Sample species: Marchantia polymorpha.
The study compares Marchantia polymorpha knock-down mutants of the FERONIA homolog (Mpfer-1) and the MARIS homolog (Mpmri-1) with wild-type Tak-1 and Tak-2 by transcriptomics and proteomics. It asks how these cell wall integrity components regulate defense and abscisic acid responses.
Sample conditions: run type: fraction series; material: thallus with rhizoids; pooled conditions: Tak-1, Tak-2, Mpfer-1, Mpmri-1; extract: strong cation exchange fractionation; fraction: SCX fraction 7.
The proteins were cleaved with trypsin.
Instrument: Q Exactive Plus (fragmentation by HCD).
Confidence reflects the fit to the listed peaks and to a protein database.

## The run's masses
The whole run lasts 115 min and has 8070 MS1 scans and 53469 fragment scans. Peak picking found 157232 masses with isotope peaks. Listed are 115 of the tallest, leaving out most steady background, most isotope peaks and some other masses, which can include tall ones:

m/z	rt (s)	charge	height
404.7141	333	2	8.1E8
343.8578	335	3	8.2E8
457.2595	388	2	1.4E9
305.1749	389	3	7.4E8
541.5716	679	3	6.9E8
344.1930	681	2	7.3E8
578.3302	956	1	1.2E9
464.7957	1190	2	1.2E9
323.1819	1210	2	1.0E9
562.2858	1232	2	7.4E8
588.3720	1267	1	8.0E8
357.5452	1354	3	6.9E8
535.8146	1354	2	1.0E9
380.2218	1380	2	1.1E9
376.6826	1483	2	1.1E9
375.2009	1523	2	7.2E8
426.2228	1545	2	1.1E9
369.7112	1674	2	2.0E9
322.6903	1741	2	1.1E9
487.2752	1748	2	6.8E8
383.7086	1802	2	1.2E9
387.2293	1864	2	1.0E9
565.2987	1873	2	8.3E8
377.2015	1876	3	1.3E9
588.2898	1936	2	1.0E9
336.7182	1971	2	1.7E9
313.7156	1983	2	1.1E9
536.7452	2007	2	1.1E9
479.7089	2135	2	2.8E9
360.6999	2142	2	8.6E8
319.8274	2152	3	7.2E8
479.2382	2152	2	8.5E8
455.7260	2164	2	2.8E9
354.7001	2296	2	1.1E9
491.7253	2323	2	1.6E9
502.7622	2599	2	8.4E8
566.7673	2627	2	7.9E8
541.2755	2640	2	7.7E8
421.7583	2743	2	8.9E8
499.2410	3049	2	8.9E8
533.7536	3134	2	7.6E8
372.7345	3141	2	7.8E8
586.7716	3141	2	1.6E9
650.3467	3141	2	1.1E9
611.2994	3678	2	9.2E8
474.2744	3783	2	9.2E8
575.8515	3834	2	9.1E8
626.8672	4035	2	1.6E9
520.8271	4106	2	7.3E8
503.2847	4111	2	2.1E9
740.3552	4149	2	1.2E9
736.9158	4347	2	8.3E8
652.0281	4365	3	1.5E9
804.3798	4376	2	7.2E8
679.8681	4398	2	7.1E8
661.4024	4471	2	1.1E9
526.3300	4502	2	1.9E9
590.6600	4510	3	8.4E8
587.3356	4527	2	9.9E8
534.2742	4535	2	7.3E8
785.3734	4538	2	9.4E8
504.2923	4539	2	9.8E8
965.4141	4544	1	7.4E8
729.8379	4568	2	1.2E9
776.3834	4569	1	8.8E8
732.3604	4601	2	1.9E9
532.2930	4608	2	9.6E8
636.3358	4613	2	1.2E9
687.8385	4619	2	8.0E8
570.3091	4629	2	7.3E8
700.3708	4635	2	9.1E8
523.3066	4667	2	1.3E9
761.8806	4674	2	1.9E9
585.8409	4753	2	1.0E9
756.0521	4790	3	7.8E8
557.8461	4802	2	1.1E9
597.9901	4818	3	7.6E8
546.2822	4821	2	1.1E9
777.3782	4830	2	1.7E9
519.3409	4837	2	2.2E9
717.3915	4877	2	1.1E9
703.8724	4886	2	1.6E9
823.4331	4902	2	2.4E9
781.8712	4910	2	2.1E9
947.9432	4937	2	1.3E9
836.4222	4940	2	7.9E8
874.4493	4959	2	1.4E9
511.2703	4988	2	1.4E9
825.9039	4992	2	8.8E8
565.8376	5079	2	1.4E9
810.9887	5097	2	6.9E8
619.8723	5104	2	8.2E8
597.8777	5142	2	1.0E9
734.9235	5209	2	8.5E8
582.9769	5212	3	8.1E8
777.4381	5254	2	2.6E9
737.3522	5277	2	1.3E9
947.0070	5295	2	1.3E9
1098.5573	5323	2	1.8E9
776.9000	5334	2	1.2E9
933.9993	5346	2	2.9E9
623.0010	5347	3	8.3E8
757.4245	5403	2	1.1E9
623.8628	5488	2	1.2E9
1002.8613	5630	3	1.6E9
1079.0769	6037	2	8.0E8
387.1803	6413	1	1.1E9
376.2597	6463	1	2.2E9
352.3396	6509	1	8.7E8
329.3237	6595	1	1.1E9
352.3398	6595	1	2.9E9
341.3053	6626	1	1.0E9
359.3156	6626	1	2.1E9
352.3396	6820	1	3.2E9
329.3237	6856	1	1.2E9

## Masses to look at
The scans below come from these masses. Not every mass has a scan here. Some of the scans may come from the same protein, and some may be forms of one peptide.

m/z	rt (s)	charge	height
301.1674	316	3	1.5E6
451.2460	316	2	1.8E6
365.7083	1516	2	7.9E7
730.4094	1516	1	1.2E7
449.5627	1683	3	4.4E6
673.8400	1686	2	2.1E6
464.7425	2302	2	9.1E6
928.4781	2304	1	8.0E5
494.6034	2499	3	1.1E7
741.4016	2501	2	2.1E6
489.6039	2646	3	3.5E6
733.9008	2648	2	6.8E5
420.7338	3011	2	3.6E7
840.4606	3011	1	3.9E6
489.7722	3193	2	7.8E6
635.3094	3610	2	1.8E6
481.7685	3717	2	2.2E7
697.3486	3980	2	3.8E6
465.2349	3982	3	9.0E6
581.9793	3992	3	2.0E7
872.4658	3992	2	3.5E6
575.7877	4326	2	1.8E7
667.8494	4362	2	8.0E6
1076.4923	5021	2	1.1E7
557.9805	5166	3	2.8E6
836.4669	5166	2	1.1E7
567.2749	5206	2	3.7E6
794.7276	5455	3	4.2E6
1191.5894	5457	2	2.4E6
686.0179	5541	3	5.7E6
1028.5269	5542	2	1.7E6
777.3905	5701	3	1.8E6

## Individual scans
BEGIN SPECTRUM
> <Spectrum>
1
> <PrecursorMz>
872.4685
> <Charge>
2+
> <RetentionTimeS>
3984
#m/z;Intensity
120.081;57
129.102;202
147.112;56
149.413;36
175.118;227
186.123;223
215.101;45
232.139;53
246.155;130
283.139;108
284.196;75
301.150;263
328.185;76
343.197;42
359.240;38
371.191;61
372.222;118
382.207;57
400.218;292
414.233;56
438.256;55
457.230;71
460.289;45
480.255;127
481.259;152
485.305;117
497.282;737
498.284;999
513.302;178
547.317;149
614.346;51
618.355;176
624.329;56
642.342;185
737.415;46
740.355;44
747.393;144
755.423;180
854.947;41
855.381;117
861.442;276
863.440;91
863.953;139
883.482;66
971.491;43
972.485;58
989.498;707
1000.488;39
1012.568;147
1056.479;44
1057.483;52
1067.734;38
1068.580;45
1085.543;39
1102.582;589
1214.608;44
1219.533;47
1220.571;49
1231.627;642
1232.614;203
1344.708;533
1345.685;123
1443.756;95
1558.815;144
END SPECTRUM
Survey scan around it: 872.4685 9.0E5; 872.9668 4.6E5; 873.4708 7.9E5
Matches:
* GKDVLEIQNEASTIAR, probability 0.99
Protein: alpha,alpha-trehalose-phosphate synthase (UDP-forming) (MARPO_0128s0020, A0A2R6W8M4)
Peak identities: 175.12 -> y1 | 186.12 -> b2 | 215.10 -> DV internal | 246.16 -> y2 | 283.14 -> b3-H2O | 301.15 -> b3 | 328.19 -> DVL internal | 343.20 -> KDV internal | 359.24 -> y3 | 371.19 -> EIQ internal | 372.22 -> a4 | 382.21 -> b4-H2O | 400.22 -> b4 | 457.23 -> DVLE internal | 460.29 -> y4 | 485.31 -> a5 | 513.30 -> b5 | 547.32 -> y5 | 614.35 -> a6 | 618.36 -> y6 | 624.33 -> b6-H2O | 642.34 -> b6 | 737.42 -> b7-H2O | 747.39 -> y7 | 755.42 -> b7 | 861.44 -> y8 | 863.95 -> p-NH3 2+ | 883.48 -> b8 | 971.49 -> y9-H2O | 989.50 -> y9 | 1085.54 -> y10-NH3 | 1102.58 -> y10 | 1214.61 -> y11-NH3 | 1231.63 -> y11 | 1344.71 -> y12 | 1558.82 -> y14

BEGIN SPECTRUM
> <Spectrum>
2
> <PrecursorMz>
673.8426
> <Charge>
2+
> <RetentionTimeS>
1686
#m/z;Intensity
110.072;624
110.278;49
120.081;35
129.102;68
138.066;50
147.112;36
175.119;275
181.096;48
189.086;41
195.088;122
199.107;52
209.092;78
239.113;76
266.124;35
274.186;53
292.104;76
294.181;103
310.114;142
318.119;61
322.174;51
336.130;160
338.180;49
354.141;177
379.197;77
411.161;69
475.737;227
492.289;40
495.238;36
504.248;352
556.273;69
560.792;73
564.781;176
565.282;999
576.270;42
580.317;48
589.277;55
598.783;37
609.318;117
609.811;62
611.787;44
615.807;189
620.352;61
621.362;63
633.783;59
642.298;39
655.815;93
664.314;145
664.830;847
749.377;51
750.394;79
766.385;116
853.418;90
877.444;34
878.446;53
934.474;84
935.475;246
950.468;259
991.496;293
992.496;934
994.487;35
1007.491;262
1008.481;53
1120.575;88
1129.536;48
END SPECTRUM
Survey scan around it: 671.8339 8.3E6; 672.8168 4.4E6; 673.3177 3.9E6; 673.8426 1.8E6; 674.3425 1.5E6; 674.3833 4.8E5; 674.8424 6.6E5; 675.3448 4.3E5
Matches:
* EPLGPSGENKYR, probability 0.90
Protein: Photosystem II 10 kDa polypeptide, chloroplastic (AXG93_1356s1000, A0A176WR39)
Peak identities: 175.12 -> y1 | 199.11 -> a2 | 209.09 -> b2-H2O | 322.17 -> b3-H2O | 338.18 -> y2 | 379.20 -> b4-H2O | 475.74 -> y8 2+ | 495.24 -> y9-H2O 2+ | 504.25 -> y9 2+ | 560.79 -> y10 2+ | 580.32 -> y4 | 609.32 -> y11 2+ | 664.83 -> p-H2O 2+ | 766.39 -> y6 | 853.42 -> y7 | 950.47 -> y8 | 1007.49 -> y9 | 1120.58 -> y10
Likely also present: DTHGGQEQAFVR (2+), giving 274.19 -> y2 | 354.14 -> b3 | 411.16 -> b4 | 620.35 -> y5 | 934.47 -> y8 | 991.50 -> y9

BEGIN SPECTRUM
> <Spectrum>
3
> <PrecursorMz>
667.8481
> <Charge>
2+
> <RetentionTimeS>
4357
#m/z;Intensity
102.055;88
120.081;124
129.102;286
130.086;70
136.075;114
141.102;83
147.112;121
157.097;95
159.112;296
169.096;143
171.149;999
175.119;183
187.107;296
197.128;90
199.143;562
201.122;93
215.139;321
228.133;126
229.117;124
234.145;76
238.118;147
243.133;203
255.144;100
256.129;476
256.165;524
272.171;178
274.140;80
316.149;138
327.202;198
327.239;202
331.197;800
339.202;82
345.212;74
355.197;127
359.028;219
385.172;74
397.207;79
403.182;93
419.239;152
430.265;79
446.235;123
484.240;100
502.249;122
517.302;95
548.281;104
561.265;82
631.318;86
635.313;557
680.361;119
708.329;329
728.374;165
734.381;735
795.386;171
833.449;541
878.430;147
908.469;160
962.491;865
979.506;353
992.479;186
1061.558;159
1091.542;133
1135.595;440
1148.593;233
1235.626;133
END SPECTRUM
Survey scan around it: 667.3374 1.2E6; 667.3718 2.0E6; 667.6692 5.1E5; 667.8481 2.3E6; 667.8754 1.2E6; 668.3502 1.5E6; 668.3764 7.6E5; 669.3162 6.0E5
Matches:
* VSSVEVVSEFPR, probability 0.99
Protein: AMP-dependent synthetase/ligase domain-containing protein (AXG93_333s1060, A0A176VUG2)
Peak identities: 102.06 -> imm E | 120.08 -> imm F | 159.11 -> a2 | 169.10 -> b2-H2O | 175.12 -> y1 | 187.11 -> b2 | 255.14 -> y2-NH3 | 256.13 -> b3-H2O | 272.17 -> y2 | 274.14 -> b3 | 316.15 -> SVE internal | 355.20 -> b4-H2O | 403.18 -> SSVE internal | 419.24 -> y3 | 484.24 -> b5-H2O | 502.25 -> b5 | 548.28 -> y4 | 635.31 -> y5 | 734.38 -> y6 | 833.45 -> y7 | 962.49 -> y8 | 1061.56 -> y9 | 1148.59 -> y10 | 1235.63 -> y11
Likely also present: VVGVALDYSVPSK (2+), giving 147.11 -> y1 | 199.14 -> b2 | 234.15 -> y2 | 256.17 -> b3 | 331.20 -> y3 | 430.27 -> y4 | 680.36 -> y6 | 795.39 -> y7 | 908.47 -> y8 | 979.51 -> y9 | 1135.60 -> y11

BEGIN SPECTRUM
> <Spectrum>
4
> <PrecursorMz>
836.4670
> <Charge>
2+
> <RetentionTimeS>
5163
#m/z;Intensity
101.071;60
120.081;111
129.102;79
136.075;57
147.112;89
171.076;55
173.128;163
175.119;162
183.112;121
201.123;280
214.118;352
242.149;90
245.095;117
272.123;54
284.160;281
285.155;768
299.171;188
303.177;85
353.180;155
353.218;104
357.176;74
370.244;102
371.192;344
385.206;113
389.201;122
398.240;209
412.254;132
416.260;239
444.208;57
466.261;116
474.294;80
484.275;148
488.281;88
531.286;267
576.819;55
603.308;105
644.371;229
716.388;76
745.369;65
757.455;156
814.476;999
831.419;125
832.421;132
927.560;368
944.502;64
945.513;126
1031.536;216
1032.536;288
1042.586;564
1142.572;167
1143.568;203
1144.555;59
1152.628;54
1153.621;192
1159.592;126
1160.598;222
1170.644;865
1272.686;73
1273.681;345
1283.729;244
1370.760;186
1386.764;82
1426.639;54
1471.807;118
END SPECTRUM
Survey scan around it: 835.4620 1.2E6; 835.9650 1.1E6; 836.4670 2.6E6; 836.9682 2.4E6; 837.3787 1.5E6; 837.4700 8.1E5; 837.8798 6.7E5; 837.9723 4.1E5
Matches:
* VTTSIQDIGLLDLQR, probability 0.99
Protein: AMP-dependent synthetase/ligase domain-containing protein (AXG93_333s1060, A0A176VUG2)
Peak identities: 101.07 -> imm Q | 173.13 -> a2 | 175.12 -> y1 | 183.11 -> b2-H2O | 201.12 -> b2 | 242.15 -> IQ internal | 284.16 -> b3-H2O | 303.18 -> y2 | 357.18 -> IQD internal | 371.19 -> b4-H2O | 389.20 -> b4 | 416.26 -> y3 | 444.21 -> SIQD internal | 484.28 -> b5-H2O | 531.29 -> y4 | 576.82 -> y10-H2O 2+ | 644.37 -> y5 | 745.37 -> b7 | 757.46 -> y6 | 814.48 -> y7 | 927.56 -> y8 | 1042.59 -> y9 | 1152.63 -> y10-H2O | 1153.62 -> y10-NH3 | 1170.64 -> y10 | 1283.73 -> y11 | 1370.76 -> y12 | 1471.81 -> y13

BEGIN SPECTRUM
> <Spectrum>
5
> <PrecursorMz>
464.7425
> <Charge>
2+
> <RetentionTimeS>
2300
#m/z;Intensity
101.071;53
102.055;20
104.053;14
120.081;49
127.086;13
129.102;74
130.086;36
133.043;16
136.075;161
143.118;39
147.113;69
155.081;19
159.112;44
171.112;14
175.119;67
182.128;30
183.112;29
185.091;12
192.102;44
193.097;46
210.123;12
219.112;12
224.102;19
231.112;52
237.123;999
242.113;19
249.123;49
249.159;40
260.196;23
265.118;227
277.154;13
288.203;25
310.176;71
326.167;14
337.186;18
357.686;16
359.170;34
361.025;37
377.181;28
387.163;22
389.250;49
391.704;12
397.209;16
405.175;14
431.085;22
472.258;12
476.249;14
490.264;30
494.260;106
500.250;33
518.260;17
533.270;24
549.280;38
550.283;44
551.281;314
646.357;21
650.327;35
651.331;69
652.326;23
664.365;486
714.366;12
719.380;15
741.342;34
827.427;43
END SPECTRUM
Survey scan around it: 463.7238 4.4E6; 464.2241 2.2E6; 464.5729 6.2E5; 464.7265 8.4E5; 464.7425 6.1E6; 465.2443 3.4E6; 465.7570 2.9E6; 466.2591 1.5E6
Matches:
* TYLGPSYK, probability 0.99
Protein: AMP-dependent synthetase/ligase domain-containing protein (AXG93_333s1060, A0A176VUG2)
Peak identities: 127.09 -> GP-CO internal | 129.10 -> y1-H2O | 130.09 -> y1-NH3 | 136.08 -> imm Y | 143.12 -> LG-CO internal | 147.11 -> y1 | 155.08 -> GP internal | 171.11 -> LG internal | 185.09 -> PS internal | 224.10 -> GPS-H2O internal | 237.12 -> a2 | 242.11 -> GPS internal | 249.16 -> YL-CO internal | 265.12 -> b2 | 277.15 -> YL internal | 310.18 -> y2 | 397.21 -> y3 | 405.18 -> GPSY internal | 476.25 -> y4-H2O | 494.26 -> y4 | 533.27 -> y5-H2O | 551.28 -> y5 | 646.36 -> y6-H2O | 664.37 -> y6 | 827.43 -> y7

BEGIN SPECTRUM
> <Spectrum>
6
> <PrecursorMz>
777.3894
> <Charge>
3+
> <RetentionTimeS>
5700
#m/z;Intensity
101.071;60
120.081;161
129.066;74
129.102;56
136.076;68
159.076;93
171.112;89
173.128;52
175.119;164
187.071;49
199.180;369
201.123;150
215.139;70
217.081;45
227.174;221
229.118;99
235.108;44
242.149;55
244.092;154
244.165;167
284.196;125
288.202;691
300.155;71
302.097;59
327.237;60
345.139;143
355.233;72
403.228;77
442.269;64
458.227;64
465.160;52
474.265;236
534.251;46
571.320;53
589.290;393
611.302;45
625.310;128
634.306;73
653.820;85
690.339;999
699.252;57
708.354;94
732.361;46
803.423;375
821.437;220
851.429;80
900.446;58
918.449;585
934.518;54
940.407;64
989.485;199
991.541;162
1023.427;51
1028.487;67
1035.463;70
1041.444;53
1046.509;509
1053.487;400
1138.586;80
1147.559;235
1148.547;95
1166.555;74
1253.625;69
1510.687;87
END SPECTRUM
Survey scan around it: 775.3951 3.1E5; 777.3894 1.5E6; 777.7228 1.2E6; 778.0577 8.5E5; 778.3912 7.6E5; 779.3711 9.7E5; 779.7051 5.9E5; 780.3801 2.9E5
Matches: no confident match

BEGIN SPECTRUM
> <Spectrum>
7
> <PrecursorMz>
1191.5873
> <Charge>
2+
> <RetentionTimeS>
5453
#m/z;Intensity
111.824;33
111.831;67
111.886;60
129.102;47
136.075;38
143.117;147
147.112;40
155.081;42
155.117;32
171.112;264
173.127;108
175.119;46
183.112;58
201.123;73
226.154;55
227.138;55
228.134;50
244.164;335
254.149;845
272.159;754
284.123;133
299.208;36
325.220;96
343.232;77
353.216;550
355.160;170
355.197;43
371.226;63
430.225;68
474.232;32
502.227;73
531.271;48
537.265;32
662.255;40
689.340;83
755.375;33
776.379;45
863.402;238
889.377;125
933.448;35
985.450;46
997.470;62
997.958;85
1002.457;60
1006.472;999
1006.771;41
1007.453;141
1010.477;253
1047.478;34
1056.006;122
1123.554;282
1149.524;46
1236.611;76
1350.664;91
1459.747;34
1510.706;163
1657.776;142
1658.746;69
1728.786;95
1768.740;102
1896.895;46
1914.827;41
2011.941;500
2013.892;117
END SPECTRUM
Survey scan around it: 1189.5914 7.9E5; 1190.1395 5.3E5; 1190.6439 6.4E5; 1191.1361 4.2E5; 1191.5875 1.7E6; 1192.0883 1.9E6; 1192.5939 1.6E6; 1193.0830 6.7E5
Matches:
* AVTVPGEAFC[Carbamidomethyl]NILFSSGTTGEPK, probability 0.99
Protein: AMP-dependent synthetase/ligase domain-containing protein (AXG93_333s1060, A0A176VUG2)
Peak identities: 129.10 -> y1-H2O | 143.12 -> a2 | 147.11 -> y1 | 155.08 -> PG internal | 171.11 -> b2 | 173.13 -> VT-CO internal | 183.11 -> VT-H2O internal | 201.12 -> VT internal | 226.15 -> y2-H2O | 227.14 -> y2-NH3 | 228.13 -> NI internal | 244.16 -> y2 | 254.15 -> b3-H2O | 272.16 -> b3 | 284.12 -> PGE internal | 343.23 -> a4 | 353.22 -> b4-H2O | 355.16 -> PGEA internal | 355.20 -> y3-H2O | 371.23 -> b4 | 430.23 -> y4 | 502.23 -> PGEAF internal | 531.27 -> y5 | 662.26 -> PGEAFC[Carbamidomethyl] internal | 689.34 -> y7 | 776.38 -> y8 | 863.40 -> y9 | 997.47 -> y19-H2O 2+ | 997.96 -> y19-NH3 2+ | 1006.47 -> y19 2+ | 1010.48 -> y10 | 1047.48 -> y20-NH3 2+ | 1056.01 -> y20 2+ | 1123.55 -> y11 | 1350.66 -> y13 | 1510.71 -> y14 | 1657.78 -> y15 | 1728.79 -> y16 | 1896.90 -> y18-H2O | 2011.94 -> y19

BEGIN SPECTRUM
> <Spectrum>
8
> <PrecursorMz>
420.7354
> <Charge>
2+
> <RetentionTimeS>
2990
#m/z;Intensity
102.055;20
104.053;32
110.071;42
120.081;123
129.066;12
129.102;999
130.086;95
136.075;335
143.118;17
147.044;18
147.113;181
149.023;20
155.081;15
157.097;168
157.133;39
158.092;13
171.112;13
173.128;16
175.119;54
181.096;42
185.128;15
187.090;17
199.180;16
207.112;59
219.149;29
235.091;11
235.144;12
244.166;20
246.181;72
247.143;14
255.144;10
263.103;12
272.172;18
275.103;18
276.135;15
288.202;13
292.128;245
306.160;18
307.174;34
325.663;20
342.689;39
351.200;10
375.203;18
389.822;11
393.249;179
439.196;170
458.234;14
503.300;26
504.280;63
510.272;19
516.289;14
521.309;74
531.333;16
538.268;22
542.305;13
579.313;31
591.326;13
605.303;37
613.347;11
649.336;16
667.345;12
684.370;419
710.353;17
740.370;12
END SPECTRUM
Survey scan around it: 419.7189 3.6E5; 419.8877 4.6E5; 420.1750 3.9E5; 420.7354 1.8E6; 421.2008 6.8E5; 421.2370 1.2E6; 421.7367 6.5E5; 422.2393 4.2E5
Matches:
* GVYQFVK, probability 0.99
Protein: Photosystem II 10 kDa polypeptide, chloroplastic (AXG93_1356s1000, A0A176WR39)
Peak identities: 120.08 -> imm F | 129.10 -> a2 | 130.09 -> y1-NH3 | 136.08 -> imm Y | 147.11 -> y1 | 157.10 -> b2 | 219.15 -> FV-CO internal | 246.18 -> y2 | 247.14 -> FV internal | 276.14 -> QF internal | 292.13 -> YQ internal | 342.69 -> y5 2+ | 375.20 -> QFV internal | 393.25 -> y3 | 439.20 -> YQF internal | 503.30 -> y4-H2O | 504.28 -> y4-NH3 | 521.31 -> y4 | 538.27 -> VYQF internal | 667.35 -> y5-NH3 | 684.37 -> y5

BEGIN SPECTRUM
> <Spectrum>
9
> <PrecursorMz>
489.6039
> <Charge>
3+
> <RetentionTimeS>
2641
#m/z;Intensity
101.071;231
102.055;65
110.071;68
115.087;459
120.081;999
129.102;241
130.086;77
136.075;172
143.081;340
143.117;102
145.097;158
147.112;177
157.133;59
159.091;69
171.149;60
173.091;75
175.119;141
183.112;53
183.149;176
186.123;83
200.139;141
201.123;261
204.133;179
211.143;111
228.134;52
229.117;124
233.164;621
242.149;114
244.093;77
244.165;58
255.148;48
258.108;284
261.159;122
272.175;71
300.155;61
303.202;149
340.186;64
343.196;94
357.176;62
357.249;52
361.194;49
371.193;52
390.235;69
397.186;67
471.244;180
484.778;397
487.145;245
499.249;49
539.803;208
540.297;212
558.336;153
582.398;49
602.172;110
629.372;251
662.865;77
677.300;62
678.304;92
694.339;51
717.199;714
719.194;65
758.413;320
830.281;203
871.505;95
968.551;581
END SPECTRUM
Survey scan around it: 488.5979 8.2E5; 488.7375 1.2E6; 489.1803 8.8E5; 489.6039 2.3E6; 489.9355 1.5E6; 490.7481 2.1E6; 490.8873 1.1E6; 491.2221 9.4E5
Matches:
* AADLQPLEAGTRPK, probability 0.99
Protein: Aspartate racemase (AXG93_872s1240, A0A176VMI5)
Peak identities: 101.07 -> imm Q | 102.06 -> imm E | 115.09 -> a2 | 129.10 -> y1-H2O | 130.09 -> y1-NH3 | 143.08 -> b2 | 147.11 -> y1 | 244.17 -> y2 | 258.11 -> b3 | 300.16 -> ADL internal | 340.19 -> PLE internal | 343.20 -> a4 | 357.18 -> DLQ internal | 371.19 -> b4 | 484.78 -> y9 2+ | 499.25 -> b5 | 539.80 -> y10-H2O 2+ | 540.30 -> y10-NH3 2+ | 558.34 -> y5 | 629.37 -> y6 | 662.87 -> y12 2+ | 758.41 -> y7 | 871.51 -> y8 | 968.55 -> y9

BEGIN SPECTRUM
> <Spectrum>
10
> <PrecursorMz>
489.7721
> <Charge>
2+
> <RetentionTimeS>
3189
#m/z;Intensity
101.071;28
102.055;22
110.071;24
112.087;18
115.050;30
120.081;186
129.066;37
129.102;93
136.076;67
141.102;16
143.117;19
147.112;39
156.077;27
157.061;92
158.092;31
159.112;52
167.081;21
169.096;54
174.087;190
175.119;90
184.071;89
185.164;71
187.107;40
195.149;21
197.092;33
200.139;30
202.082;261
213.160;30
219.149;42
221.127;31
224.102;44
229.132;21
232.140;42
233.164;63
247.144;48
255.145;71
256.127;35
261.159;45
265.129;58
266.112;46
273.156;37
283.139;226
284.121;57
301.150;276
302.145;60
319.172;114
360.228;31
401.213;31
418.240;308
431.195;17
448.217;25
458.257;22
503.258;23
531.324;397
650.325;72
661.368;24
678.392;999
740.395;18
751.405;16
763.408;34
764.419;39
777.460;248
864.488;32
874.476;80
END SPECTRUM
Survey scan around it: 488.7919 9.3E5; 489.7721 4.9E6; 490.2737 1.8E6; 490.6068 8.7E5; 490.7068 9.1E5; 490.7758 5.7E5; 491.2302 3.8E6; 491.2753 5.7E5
Matches:
* NSVFIVSGR, probability 0.99
Protein: alpha,alpha-trehalose-phosphate synthase (UDP-forming) (MARPO_0128s0020, A0A2R6W8M4)
Peak identities: 112.09 -> imm R-NH3 | 120.08 -> imm F | 158.09 -> y1-NH3 | 159.11 -> SV-CO internal | 169.10 -> SV-H2O internal | 174.09 -> a2 | 175.12 -> y1 | 184.07 -> b2-H2O | 185.16 -> IV-CO internal | 187.11 -> SV internal | 202.08 -> b2 | 213.16 -> IV internal | 219.15 -> VF-CO internal | 232.14 -> y2 | 233.16 -> FI-CO internal | 247.14 -> VF internal | 261.16 -> FI internal | 273.16 -> a3 | 283.14 -> b3-H2O | 284.12 -> b3-NH3 | 301.15 -> b3 | 302.15 -> y3-NH3 | 319.17 -> y3 | 360.23 -> VFI internal | 401.21 -> y4-NH3 | 418.24 -> y4 | 431.20 -> b4-NH3 | 448.22 -> b4 | 531.32 -> y5 | 661.37 -> y6-NH3 | 678.39 -> y6 | 777.46 -> y7 | 864.49 -> y8

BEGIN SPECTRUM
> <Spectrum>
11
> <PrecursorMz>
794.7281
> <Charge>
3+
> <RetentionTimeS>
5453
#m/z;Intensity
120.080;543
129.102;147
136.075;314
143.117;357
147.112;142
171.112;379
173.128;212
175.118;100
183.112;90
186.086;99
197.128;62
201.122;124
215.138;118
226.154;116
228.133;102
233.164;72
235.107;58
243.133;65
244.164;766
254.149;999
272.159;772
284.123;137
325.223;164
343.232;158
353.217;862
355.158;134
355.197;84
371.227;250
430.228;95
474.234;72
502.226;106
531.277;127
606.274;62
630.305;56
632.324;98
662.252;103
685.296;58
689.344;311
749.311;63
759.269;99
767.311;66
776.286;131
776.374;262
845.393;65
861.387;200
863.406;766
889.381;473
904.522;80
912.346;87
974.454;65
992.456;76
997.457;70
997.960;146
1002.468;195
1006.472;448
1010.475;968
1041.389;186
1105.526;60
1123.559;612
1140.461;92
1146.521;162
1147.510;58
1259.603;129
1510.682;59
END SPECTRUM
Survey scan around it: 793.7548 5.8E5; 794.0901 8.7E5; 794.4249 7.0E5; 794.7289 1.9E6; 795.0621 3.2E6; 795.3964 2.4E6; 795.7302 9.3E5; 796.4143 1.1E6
Same neutral mass as scan 7, at another charge and at about the same time. The peaks in common include that scan's y4, y5, y7, y8, y9, y10, y11 and y19 2+.
Matches:
* AVTVPGEAFC[Carbamidomethyl]NILFSSGTTGEPK, probability 0.99
Protein: AMP-dependent synthetase/ligase domain-containing protein (AXG93_333s1060, A0A176VUG2)
Peak identities: 120.08 -> imm F | 129.10 -> y1-H2O | 143.12 -> a2 | 147.11 -> y1 | 171.11 -> b2 | 173.13 -> VT-CO internal | 183.11 -> VT-H2O internal | 197.13 -> VP internal | 201.12 -> VT internal | 226.15 -> y2-H2O | 228.13 -> NI internal | 235.11 -> FS internal | 244.16 -> y2 | 254.15 -> b3-H2O | 272.16 -> b3 | 284.12 -> PGE internal | 343.23 -> a4 | 353.22 -> b4-H2O | 355.16 -> PGEA internal | 355.20 -> y3-H2O | 371.23 -> b4 | 430.23 -> y4 | 502.23 -> PGEAF internal | 531.28 -> y5 | 632.32 -> y6 | 689.34 -> y7 | 776.37 -> y8 | 845.39 -> y9-H2O | 863.41 -> y9 | 992.46 -> y10-H2O | 997.46 -> y19-H2O 2+ | 997.96 -> y19-NH3 2+ | 1006.47 -> y19 2+ | 1010.48 -> y10 | 1123.56 -> y11 | 1146.52 -> b11 | 1259.60 -> b12

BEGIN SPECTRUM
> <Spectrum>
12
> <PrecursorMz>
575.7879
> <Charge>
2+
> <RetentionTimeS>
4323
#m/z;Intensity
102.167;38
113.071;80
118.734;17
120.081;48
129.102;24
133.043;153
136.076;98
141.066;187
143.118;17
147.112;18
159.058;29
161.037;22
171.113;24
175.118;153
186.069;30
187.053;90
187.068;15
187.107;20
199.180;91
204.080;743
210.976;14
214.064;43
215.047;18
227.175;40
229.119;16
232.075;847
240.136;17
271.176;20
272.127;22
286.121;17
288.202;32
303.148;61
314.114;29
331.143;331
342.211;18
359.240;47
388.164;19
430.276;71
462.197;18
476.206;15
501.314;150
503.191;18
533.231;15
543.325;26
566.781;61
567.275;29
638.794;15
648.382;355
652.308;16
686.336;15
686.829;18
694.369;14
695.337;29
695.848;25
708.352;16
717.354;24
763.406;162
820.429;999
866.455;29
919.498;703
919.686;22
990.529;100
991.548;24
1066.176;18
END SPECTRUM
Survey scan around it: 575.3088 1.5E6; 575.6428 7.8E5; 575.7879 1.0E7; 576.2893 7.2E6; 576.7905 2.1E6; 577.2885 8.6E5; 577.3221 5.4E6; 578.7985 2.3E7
Matches:
* C[Carbamidomethyl]AVGDFAAAIR, probability 0.99
Protein: Large ribosomal subunit protein uL6c (AXG93_4773s1370, A0A176WJX4)
Peak identities: 120.08 -> imm F | 133.04 -> a1 | 143.12 -> AV-CO internal | 171.11 -> AV internal | 175.12 -> y1 | 204.08 -> a2 | 214.06 -> b2-H2O | 232.08 -> b2 | 271.18 -> y2-NH3 | 288.20 -> y2 | 303.15 -> a3 | 331.14 -> b3 | 342.21 -> y3-NH3 | 359.24 -> y3 | 388.16 -> b4 | 430.28 -> y4 | 501.31 -> y5 | 503.19 -> b5 | 566.78 -> p-H2O 2+ | 567.28 -> p-NH3 2+ | 648.38 -> y6 | 763.41 -> y7 | 820.43 -> y8 | 919.50 -> y9 | 990.53 -> y10

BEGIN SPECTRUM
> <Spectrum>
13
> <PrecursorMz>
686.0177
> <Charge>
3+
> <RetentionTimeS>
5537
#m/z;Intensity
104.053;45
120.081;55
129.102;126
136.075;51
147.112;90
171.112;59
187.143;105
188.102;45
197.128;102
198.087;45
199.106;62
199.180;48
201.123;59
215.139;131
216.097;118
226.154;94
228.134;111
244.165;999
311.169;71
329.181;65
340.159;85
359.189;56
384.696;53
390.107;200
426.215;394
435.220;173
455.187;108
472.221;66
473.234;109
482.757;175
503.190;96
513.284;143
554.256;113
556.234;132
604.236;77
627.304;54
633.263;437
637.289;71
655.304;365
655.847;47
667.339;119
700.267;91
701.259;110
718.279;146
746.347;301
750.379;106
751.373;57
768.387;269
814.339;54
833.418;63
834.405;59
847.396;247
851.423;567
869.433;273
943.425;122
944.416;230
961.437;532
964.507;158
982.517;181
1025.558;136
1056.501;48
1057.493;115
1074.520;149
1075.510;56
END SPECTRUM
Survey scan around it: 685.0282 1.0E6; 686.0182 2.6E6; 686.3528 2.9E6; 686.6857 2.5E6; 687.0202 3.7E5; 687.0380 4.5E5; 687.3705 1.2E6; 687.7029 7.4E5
Matches:
* TPNQDVITLLNTLC[Carbamidomethyl]NDPK, probability 0.98
Protein: alpha,alpha-trehalose-phosphate synthase (UDP-forming) (MARPO_0128s0020, A0A2R6W8M4)
Peak identities: 129.10 -> y1-H2O | 147.11 -> y1 | 171.11 -> a2 | 187.14 -> IT-CO internal | 188.10 -> NT-CO internal | 197.13 -> IT-H2O internal | 198.09 -> NT-H2O internal | 199.11 -> b2 | 215.14 -> IT internal | 216.10 -> NT internal | 226.15 -> y2-H2O | 228.13 -> LN internal | 244.17 -> y2 | 311.17 -> LNT-H2O internal | 329.18 -> LNT internal | 340.16 -> PNQ internal | 359.19 -> y3 | 390.11 -> C[Carbamidomethyl]ND internal | 455.19 -> PNQD internal | 472.22 -> y8-H2O 2+ | 473.23 -> y4 | 503.19 -> LC[Carbamidomethyl]ND internal | 554.26 -> PNQDV internal | 556.23 -> b5 | 627.30 -> a6 | 633.26 -> y5 | 637.29 -> b6-H2O | 655.30 -> b6 | 667.34 -> PNQDVI internal | 746.35 -> y6 | 750.38 -> b7-H2O | 768.39 -> b7 | 847.40 -> y7 | 851.42 -> b8-H2O | 869.43 -> b8 | 943.43 -> y8-H2O | 944.42 -> y8-NH3 | 961.44 -> y8 | 964.51 -> b9-H2O | 982.52 -> b9 | 1056.50 -> y9-H2O | 1057.49 -> y9-NH3 | 1074.52 -> y9

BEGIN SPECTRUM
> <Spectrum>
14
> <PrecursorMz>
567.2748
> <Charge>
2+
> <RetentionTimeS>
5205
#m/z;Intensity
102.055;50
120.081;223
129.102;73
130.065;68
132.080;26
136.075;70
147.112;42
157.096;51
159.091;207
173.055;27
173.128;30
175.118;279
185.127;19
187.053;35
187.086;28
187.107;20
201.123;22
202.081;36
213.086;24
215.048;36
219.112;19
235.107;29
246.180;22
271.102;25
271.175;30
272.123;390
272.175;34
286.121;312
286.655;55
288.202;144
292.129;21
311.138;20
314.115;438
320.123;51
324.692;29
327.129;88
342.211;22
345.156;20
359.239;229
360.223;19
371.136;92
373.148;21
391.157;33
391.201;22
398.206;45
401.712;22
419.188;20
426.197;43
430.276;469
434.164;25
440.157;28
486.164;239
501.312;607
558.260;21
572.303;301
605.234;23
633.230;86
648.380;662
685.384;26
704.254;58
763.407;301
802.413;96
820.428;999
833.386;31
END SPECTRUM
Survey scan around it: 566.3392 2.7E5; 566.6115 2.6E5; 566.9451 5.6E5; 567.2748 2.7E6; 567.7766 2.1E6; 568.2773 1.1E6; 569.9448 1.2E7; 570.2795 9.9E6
Against scan 12, this peptide measures about 17.03 Da lighter. Recurring here: scan 12's y1, y2, y3, y4, y5, y6, y7 and y8. Moved by the same mass: that scan's b2 to 215.05, b3 to 314.12, b4 to 371.14, b5 to 486.16.
Matches:
* C[Pyro-carbamidomethyl]AVGDFAAAIR, probability 0.75
* none of these, probability 0.25
Protein: Large ribosomal subunit protein uL6c (AXG93_4773s1370, A0A176WJX4), if the peptide is right
Peak identities: 120.08 -> imm F | 129.10 -> VG-CO internal | 157.10 -> VG internal | 173.06 -> GD internal | 175.12 -> y1 | 185.13 -> AI internal | 187.05 -> a2 | 215.05 -> b2 | 219.11 -> FA internal | 271.18 -> y2-NH3 | 272.12 -> VGD internal | 286.12 -> a3 | 288.20 -> y2 | 314.12 -> b3 | 320.12 -> GDF internal | 324.69 -> y6 2+ | 342.21 -> y3-NH3 | 359.24 -> y3 | 371.14 -> b4 | 391.16 -> GDFA internal | 401.71 -> y8-H2O 2+ | 419.19 -> VGDF internal | 430.28 -> y4 | 486.16 -> b5 | 501.31 -> y5 | 605.23 -> a6 | 633.23 -> b6 | 648.38 -> y6 | 763.41 -> y7 | 802.41 -> y8-H2O | 820.43 -> y8

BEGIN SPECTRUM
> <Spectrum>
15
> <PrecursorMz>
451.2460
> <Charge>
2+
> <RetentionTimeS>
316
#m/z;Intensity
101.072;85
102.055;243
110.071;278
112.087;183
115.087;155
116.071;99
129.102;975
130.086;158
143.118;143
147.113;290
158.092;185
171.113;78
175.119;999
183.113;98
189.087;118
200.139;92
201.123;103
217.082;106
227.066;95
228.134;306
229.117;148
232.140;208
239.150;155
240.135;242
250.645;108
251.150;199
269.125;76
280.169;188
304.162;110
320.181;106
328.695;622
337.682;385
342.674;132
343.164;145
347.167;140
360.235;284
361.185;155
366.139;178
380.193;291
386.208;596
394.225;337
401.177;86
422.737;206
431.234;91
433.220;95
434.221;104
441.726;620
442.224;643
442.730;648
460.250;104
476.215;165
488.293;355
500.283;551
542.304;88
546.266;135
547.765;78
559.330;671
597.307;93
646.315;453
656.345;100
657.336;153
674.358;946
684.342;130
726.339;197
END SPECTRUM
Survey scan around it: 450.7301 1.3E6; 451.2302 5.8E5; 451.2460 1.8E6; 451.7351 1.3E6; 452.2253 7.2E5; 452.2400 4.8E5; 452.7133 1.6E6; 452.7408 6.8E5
Matches:
* GGLDAQGRK, probability 0.99
Protein: Photosystem II 10 kDa polypeptide, chloroplastic (AXG93_1356s1000, A0A176WR39)
Peak identities: 101.07 -> imm Q | 112.09 -> imm R-NH3 | 129.10 -> y1-H2O | 130.09 -> y1-NH3 | 147.11 -> y1 | 200.14 -> a3 | 228.13 -> b3 | 280.17 -> y5 2+ | 337.68 -> y6 2+ | 343.16 -> b4 | 360.24 -> y3 | 394.23 -> y7 2+ | 422.74 -> y8 2+ | 442.73 -> p-NH3 2+ | 488.29 -> y4 | 542.30 -> y5-NH3 | 559.33 -> y5 | 656.35 -> y6-H2O | 657.34 -> y6-NH3 | 674.36 -> y6

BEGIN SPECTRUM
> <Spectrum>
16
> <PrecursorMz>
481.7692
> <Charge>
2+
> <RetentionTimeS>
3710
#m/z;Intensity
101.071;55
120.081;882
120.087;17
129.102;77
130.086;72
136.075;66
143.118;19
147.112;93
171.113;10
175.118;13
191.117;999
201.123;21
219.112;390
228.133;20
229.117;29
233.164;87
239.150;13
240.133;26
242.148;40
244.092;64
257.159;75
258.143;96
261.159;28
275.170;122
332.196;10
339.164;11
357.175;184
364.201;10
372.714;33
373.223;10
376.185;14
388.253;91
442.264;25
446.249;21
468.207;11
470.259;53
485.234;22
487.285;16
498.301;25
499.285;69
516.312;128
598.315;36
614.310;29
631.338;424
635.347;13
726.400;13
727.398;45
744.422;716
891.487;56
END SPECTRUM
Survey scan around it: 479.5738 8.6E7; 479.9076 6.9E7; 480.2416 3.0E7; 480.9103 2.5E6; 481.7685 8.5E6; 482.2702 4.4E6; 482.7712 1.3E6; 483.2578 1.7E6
Matches:
* AFLDQLQK, probability 0.99
Protein: AMP-dependent synthetase/ligase domain-containing protein (AXG93_333s1060, A0A176VUG2)
Peak identities: 101.07 -> imm Q | 120.08 -> imm F | 129.10 -> y1-H2O | 130.09 -> y1-NH3 | 147.11 -> y1 | 191.12 -> a2 | 201.12 -> LD-CO internal | 219.11 -> b2 | 229.12 -> LD internal | 233.16 -> FL-CO internal | 242.15 -> QL internal | 244.09 -> DQ internal | 257.16 -> y2-H2O | 258.14 -> y2-NH3 | 261.16 -> FL internal | 275.17 -> y2 | 332.20 -> b3 | 357.18 -> LDQ internal | 364.20 -> y6-NH3 2+ | 372.71 -> y6 2+ | 376.19 -> FLD internal | 388.25 -> y3 | 446.25 -> y7 2+ | 470.26 -> LDQL internal | 485.23 -> DQLQ internal | 498.30 -> y4-H2O | 499.29 -> y4-NH3 | 516.31 -> y4 | 614.31 -> y5-NH3 | 631.34 -> y5 | 727.40 -> y6-NH3 | 744.42 -> y6 | 891.49 -> y7

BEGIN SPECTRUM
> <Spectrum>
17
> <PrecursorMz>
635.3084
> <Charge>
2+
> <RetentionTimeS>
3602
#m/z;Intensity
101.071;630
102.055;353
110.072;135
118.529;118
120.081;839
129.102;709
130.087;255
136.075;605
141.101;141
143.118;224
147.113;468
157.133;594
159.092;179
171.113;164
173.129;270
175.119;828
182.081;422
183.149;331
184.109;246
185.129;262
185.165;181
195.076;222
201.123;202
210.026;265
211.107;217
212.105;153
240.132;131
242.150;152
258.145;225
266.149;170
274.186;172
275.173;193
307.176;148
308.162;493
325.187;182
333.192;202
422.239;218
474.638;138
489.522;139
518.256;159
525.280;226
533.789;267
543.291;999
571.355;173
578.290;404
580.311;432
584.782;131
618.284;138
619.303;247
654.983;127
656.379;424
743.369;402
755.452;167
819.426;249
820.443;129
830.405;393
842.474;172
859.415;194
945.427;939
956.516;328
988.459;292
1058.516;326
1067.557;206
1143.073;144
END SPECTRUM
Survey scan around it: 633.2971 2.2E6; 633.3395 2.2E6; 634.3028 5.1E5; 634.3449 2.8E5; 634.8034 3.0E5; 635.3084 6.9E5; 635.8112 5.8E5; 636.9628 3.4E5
Matches:
* NPIDSYSAFQK, probability 0.99
Protein: AMP-dependent synthetase/ligase domain-containing protein (AXG93_333s1060, A0A176VUG2)
Peak identities: 101.07 -> imm Q | 120.08 -> imm F | 129.10 -> y1-H2O | 130.09 -> y1-NH3 | 136.08 -> imm Y | 147.11 -> y1 | 184.11 -> a2 | 195.08 -> b2-NH3 | 212.11 -> b2 | 258.15 -> y2-NH3 | 275.17 -> y2 | 307.18 -> b3-H2O | 308.16 -> b3-NH3 | 325.19 -> b3 | 422.24 -> y3 | 578.29 -> y10 2+ | 580.31 -> y5 | 743.37 -> y6 | 830.41 -> y7 | 945.43 -> y8 | 1058.52 -> y9

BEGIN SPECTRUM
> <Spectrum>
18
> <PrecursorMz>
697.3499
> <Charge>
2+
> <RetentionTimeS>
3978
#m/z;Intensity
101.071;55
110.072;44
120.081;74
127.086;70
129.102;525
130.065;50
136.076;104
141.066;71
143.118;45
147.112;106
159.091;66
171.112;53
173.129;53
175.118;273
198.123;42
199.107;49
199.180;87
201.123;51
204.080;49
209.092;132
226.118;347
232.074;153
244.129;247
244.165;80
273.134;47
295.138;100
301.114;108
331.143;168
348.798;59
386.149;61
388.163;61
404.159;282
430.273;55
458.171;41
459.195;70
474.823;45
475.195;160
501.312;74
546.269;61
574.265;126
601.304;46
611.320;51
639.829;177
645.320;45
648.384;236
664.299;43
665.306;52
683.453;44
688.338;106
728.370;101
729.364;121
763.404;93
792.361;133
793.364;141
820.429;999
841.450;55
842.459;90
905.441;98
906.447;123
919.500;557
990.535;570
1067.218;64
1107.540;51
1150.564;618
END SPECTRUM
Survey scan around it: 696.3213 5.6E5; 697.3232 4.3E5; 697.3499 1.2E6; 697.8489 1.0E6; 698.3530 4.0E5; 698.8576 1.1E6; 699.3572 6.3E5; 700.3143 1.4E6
Against scan 12, the neutral mass is about 243.12 Da heavier. Shared peaks include that scan's y1, y4, y5, y6, y7, y8, y9 and y10. Shifted by that mass: scan 12's b2 to 475.20 (b4 here), b3 to 574.27 (b5 here).
Matches:
* DKC[Carbamidomethyl]AVGDFAAAIR, probability 0.99
Protein: Large ribosomal subunit protein uL6c (AXG93_4773s1370, A0A176WJX4)
Peak identities: 120.08 -> imm F | 143.12 -> AV-CO internal | 171.11 -> AV internal | 175.12 -> y1 | 204.08 -> C[Carbamidomethyl]A-CO internal | 226.12 -> b2-H2O | 232.07 -> C[Carbamidomethyl]A internal | 244.13 -> b2 | 331.14 -> C[Carbamidomethyl]AV internal | 386.15 -> b3-H2O | 388.16 -> C[Carbamidomethyl]AVG internal | 404.16 -> b3 | 430.27 -> y4 | 458.17 -> b4-NH3 | 475.20 -> b4 | 501.31 -> y5 | 546.27 -> a5 | 574.27 -> b5 | 639.83 -> y12 2+ | 648.38 -> y6 | 688.34 -> p-H2O 2+ | 763.40 -> y7 | 820.43 -> y8 | 919.50 -> y9 | 990.54 -> y10 | 1150.56 -> y11

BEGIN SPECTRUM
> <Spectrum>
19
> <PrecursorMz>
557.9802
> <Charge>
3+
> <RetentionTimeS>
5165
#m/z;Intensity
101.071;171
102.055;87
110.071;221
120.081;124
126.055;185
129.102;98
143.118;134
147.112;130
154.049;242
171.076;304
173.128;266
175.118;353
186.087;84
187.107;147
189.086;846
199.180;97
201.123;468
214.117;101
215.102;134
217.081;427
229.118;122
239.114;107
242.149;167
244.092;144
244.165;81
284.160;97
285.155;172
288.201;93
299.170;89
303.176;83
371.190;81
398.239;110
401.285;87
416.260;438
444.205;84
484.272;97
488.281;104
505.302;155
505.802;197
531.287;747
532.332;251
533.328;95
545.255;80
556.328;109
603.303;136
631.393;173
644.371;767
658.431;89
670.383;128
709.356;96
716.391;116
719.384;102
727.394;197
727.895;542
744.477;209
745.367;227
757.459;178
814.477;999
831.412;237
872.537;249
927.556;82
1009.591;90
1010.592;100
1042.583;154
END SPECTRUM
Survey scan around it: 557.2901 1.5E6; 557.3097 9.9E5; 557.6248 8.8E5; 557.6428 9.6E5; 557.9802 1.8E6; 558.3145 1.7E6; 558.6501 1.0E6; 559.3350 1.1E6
Same neutral mass as scan 4, in a different charge state and at about the same time. Recurring here: that scan's y2, y3, y4, y5, y6, y7, y8 and y9.
Matches:
* VTTSIQDIGLLDLQR, probability 0.99
Protein: AMP-dependent synthetase/ligase domain-containing protein (AXG93_333s1060, A0A176VUG2)
Peak identities: 101.07 -> imm Q | 171.08 -> TS-H2O internal | 173.13 -> a2 | 175.12 -> y1 | 189.09 -> TS internal | 201.12 -> b2 | 229.12 -> DI internal | 242.15 -> IQ internal | 244.09 -> QD internal | 284.16 -> b3-H2O | 303.18 -> y2 | 371.19 -> b4-H2O | 416.26 -> y3 | 444.21 -> SIQD internal | 484.27 -> b5-H2O | 531.29 -> y4 | 644.37 -> y5 | 727.39 -> y13-H2O 2+ | 727.90 -> y13-NH3 2+ | 745.37 -> b7 | 757.46 -> y6 | 814.48 -> y7 | 927.56 -> y8 | 1042.58 -> y9

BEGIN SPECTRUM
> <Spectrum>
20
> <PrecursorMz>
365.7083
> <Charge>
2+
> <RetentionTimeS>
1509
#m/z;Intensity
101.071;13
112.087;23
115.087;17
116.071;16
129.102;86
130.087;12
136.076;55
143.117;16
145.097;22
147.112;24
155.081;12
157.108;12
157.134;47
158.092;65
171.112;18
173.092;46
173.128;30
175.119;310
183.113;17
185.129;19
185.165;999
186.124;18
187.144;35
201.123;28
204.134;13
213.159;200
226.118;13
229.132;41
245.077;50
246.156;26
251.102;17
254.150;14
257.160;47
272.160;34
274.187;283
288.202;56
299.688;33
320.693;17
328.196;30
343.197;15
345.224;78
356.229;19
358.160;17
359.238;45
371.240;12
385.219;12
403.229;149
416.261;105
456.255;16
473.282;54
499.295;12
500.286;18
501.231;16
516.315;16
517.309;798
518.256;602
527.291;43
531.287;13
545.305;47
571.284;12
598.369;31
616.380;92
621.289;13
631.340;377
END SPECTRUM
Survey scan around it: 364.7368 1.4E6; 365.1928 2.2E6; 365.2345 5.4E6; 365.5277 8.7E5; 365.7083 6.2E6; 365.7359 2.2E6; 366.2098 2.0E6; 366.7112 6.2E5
Matches:
* VLNEAGK, probability 0.85
* none of these, probability 0.15
Protein: AMP-dependent synthetase/ligase domain-containing protein (AXG93_333s1060, A0A176VUG2)
Peak identities: 129.10 -> y1-H2O | 130.09 -> y1-NH3 | 147.11 -> y1 | 185.17 -> a2 | 186.12 -> y2-H2O | 204.13 -> y2 | 213.16 -> b2 | 257.16 -> y3-H2O | 501.23 -> y5-NH3 | 518.26 -> y5 | 631.34 -> y6
Likely also present: VKDYDNALR (3+), giving 175.12 -> y1 | 288.20 -> y2 | 343.20 -> b3 | 359.24 -> y3 | 473.28 -> y4 | 621.29 -> b5

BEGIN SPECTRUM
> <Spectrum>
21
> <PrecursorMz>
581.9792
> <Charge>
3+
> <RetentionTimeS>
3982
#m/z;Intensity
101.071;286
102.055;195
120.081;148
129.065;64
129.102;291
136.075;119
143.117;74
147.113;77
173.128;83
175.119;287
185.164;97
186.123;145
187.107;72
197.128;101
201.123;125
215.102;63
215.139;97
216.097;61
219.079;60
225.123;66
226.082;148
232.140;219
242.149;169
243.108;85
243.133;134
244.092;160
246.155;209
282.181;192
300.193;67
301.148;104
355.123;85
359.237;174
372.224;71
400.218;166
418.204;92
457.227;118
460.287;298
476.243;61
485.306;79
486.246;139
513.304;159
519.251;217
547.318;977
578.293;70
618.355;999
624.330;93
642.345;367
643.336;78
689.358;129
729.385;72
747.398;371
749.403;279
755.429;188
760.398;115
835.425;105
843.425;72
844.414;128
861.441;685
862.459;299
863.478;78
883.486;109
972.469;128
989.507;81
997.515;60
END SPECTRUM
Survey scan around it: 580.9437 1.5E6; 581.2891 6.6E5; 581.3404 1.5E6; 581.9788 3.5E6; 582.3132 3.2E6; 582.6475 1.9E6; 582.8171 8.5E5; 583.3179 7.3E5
Same neutral mass as scan 1, in a different charge state and at about the same time. Shared peaks include scan 1's y2, y3, y4, y5, y6, y7, y8 and y9.
Matches:
* GKDVLEIQNEASTIAR, probability 0.99
Protein: alpha,alpha-trehalose-phosphate synthase (UDP-forming) (MARPO_0128s0020, A0A2R6W8M4)
Peak identities: 101.07 -> imm Q | 102.06 -> imm E | 175.12 -> y1 | 186.12 -> b2 | 187.11 -> DV-CO internal | 197.13 -> TI-H2O internal | 215.10 -> DV internal | 215.14 -> TI internal | 216.10 -> NE-CO internal | 225.12 -> LE-H2O internal | 226.08 -> NE-H2O internal | 242.15 -> IQ internal | 243.11 -> QN internal | 243.13 -> LE internal | 244.09 -> NE internal | 246.16 -> y2 | 301.15 -> b3 | 359.24 -> y3 | 372.22 -> a4 | 400.22 -> b4 | 457.23 -> DVLE internal | 460.29 -> y4 | 485.31 -> a5 | 486.25 -> y9-H2O 2+ | 513.30 -> b5 | 547.32 -> y5 | 618.36 -> y6 | 624.33 -> b6-H2O | 642.35 -> b6 | 729.39 -> y7-H2O | 747.40 -> y7 | 755.43 -> b7 | 843.43 -> y8-H2O | 844.41 -> y8-NH3 | 861.44 -> y8 | 883.49 -> b8 | 972.47 -> y9-NH3 | 989.51 -> y9

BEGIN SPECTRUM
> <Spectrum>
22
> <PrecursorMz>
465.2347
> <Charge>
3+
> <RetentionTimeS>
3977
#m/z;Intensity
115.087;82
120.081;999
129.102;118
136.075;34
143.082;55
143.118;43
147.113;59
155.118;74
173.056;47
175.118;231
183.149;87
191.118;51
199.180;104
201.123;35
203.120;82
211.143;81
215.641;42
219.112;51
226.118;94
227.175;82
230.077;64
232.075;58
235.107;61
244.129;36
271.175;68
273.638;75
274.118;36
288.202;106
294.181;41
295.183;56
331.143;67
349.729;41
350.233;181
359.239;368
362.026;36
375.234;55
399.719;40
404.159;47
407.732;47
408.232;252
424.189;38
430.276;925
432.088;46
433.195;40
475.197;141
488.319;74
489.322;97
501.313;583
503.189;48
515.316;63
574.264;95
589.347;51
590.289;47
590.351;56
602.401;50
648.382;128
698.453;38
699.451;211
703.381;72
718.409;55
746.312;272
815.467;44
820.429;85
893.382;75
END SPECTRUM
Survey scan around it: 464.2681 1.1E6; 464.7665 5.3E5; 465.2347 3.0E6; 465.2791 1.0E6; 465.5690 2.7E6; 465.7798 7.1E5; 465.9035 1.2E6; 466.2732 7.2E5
Same neutral mass as scan 18, in a different charge state and at about the same time. Recurring here: that scan's b3, b4, b5, y1, y4, y5, y6 and y8.
Matches:
* DKC[Carbamidomethyl]AVGDFAAAIR, probability 0.99
Protein: Large ribosomal subunit protein uL6c (AXG93_4773s1370, A0A176WJX4)
Peak identities: 115.09 -> AA-CO internal | 120.08 -> imm F | 143.08 -> AA internal | 173.06 -> GD internal | 175.12 -> y1 | 191.12 -> FA-CO internal | 215.64 -> y4 2+ | 219.11 -> FA internal | 226.12 -> b2-H2O | 232.08 -> C[Carbamidomethyl]A internal | 244.13 -> b2 | 271.18 -> y2-NH3 | 288.20 -> y2 | 331.14 -> C[Carbamidomethyl]AV internal | 359.24 -> y3 | 404.16 -> b3 | 430.28 -> y4 | 475.20 -> b4 | 501.31 -> y5 | 574.26 -> b5 | 648.38 -> y6 | 746.31 -> b7 | 820.43 -> y8 | 893.38 -> b8

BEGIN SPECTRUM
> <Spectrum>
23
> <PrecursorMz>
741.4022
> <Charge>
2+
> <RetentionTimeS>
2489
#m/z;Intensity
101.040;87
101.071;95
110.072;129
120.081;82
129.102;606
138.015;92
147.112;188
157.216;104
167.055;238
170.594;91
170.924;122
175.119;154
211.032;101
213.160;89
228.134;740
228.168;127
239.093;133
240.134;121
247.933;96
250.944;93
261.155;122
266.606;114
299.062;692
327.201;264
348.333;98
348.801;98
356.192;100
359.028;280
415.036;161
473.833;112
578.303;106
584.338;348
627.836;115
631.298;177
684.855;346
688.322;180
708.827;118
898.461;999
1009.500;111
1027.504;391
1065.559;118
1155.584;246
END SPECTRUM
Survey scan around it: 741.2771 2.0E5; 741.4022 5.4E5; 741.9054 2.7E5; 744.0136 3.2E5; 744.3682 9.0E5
Matches:
* INVKEPLGPSGENK, probability 0.99
Protein: Photosystem II 10 kDa polypeptide, chloroplastic (AXG93_1356s1000, A0A176WR39)
Peak identities: 129.10 -> y1-H2O | 147.11 -> y1 | 228.13 -> b2 | 228.17 -> VK internal | 261.16 -> y2 | 327.20 -> b3 | 578.30 -> y11 2+ | 584.34 -> b5 | 627.84 -> y12 2+ | 631.30 -> y6 | 684.86 -> y13 2+ | 688.32 -> y7 | 898.46 -> y9 | 1009.50 -> y10-H2O | 1027.50 -> y10 | 1155.58 -> y11

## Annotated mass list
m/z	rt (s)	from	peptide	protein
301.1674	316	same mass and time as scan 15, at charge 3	GGLDAQGRK	Photosystem II 10 kDa polypeptide, chloroplastic (A0A176WR39)
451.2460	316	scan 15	GGLDAQGRK	Photosystem II 10 kDa polypeptide, chloroplastic (A0A176WR39)
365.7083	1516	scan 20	VLNEAGK	AMP-dependent synthetase/ligase domain-containing protein (A0A176VUG2)
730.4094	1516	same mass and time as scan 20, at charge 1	VLNEAGK	AMP-dependent synthetase/ligase domain-containing protein (A0A176VUG2)
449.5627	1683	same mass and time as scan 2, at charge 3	EPLGPSGENKYR	Photosystem II 10 kDa polypeptide, chloroplastic (A0A176WR39)
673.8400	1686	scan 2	EPLGPSGENKYR	Photosystem II 10 kDa polypeptide, chloroplastic (A0A176WR39)
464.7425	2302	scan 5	TYLGPSYK	AMP-dependent synthetase/ligase domain-containing protein (A0A176VUG2)
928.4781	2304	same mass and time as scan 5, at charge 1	TYLGPSYK	AMP-dependent synthetase/ligase domain-containing protein (A0A176VUG2)
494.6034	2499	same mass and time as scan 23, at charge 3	INVKEPLGPSGENK	Photosystem II 10 kDa polypeptide, chloroplastic (A0A176WR39)
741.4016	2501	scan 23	INVKEPLGPSGENK	Photosystem II 10 kDa polypeptide, chloroplastic (A0A176WR39)
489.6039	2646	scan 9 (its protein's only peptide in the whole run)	AADLQPLEAGTRPK	Aspartate racemase (A0A176VMI5) (rests on one peptide)
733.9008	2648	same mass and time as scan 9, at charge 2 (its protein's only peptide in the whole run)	AADLQPLEAGTRPK	Aspartate racemase (A0A176VMI5) (rests on one peptide)
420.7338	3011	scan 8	GVYQFVK	Photosystem II 10 kDa polypeptide, chloroplastic (A0A176WR39)
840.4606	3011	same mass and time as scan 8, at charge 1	GVYQFVK	Photosystem II 10 kDa polypeptide, chloroplastic (A0A176WR39)
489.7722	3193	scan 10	NSVFIVSGR	alpha,alpha-trehalose-phosphate synthase (UDP-forming) (A0A2R6W8M4)
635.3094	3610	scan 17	NPIDSYSAFQK	AMP-dependent synthetase/ligase domain-containing protein (A0A176VUG2)
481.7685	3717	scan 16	AFLDQLQK	AMP-dependent synthetase/ligase domain-containing protein (A0A176VUG2)
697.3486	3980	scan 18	DKC[Carbamidomethyl]AVGDFAAAIR	Large ribosomal subunit protein uL6c (A0A176WJX4)
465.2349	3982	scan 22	DKC[Carbamidomethyl]AVGDFAAAIR	Large ribosomal subunit protein uL6c (A0A176WJX4)
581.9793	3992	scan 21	GKDVLEIQNEASTIAR	alpha,alpha-trehalose-phosphate synthase (UDP-forming) (A0A2R6W8M4)
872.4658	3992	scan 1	GKDVLEIQNEASTIAR	alpha,alpha-trehalose-phosphate synthase (UDP-forming) (A0A2R6W8M4)
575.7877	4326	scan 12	C[Carbamidomethyl]AVGDFAAAIR	Large ribosomal subunit protein uL6c (A0A176WJX4)
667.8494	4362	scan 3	VSSVEVVSEFPR	AMP-dependent synthetase/ligase domain-containing protein (A0A176VUG2)
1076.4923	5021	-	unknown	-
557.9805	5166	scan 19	VTTSIQDIGLLDLQR	AMP-dependent synthetase/ligase domain-containing protein (A0A176VUG2)
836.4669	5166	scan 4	VTTSIQDIGLLDLQR	AMP-dependent synthetase/ligase domain-containing protein (A0A176VUG2)
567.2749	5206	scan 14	C[Pyro-carbamidomethyl]AVGDFAAAIR (uncertain)	Large ribosomal subunit protein uL6c (A0A176WJX4), if the peptide is right
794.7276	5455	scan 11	AVTVPGEAFC[Carbamidomethyl]NILFSSGTTGEPK	AMP-dependent synthetase/ligase domain-containing protein (A0A176VUG2)
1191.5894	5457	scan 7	AVTVPGEAFC[Carbamidomethyl]NILFSSGTTGEPK	AMP-dependent synthetase/ligase domain-containing protein (A0A176VUG2)
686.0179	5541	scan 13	TPNQDVITLLNTLC[Carbamidomethyl]NDPK	alpha,alpha-trehalose-phosphate synthase (UDP-forming) (A0A2R6W8M4)
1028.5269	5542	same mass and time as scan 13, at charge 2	TPNQDVITLLNTLC[Carbamidomethyl]NDPK	alpha,alpha-trehalose-phosphate synthase (UDP-forming) (A0A2R6W8M4)
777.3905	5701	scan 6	unknown	-

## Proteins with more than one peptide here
- Scans 1, 10, 13 and 21: 3 peptides of alpha,alpha-trehalose-phosphate synthase (UDP-forming) (MARPO_0128s0020, A0A2R6W8M4). These scans cover residues 385-400 and 613-639 of its 872 residues.
- Scans 2, 8, 15 and 23: 4 peptides of Photosystem II 10 kDa polypeptide, chloroplastic (AXG93_1356s1000, A0A176WR39). These scans cover residues 55-79 and 84-90 of its 147 residues.
- Scans 3, 4, 5, 7, 11, 16, 17, 19 and 20: 7 peptides of AMP-dependent synthetase/ligase domain-containing protein (AXG93_333s1060, A0A176VUG2). These scans cover residues 5-19, 29-43, 110-128, 353-375 and 695-706 of its 733 residues.
- Scans 12, 18 and 22: 2 peptides of Large ribosomal subunit protein uL6c (AXG93_4773s1370, A0A176WJX4). These scans cover residues 201-213 of its 244 residues. Scan 14 may belong here too.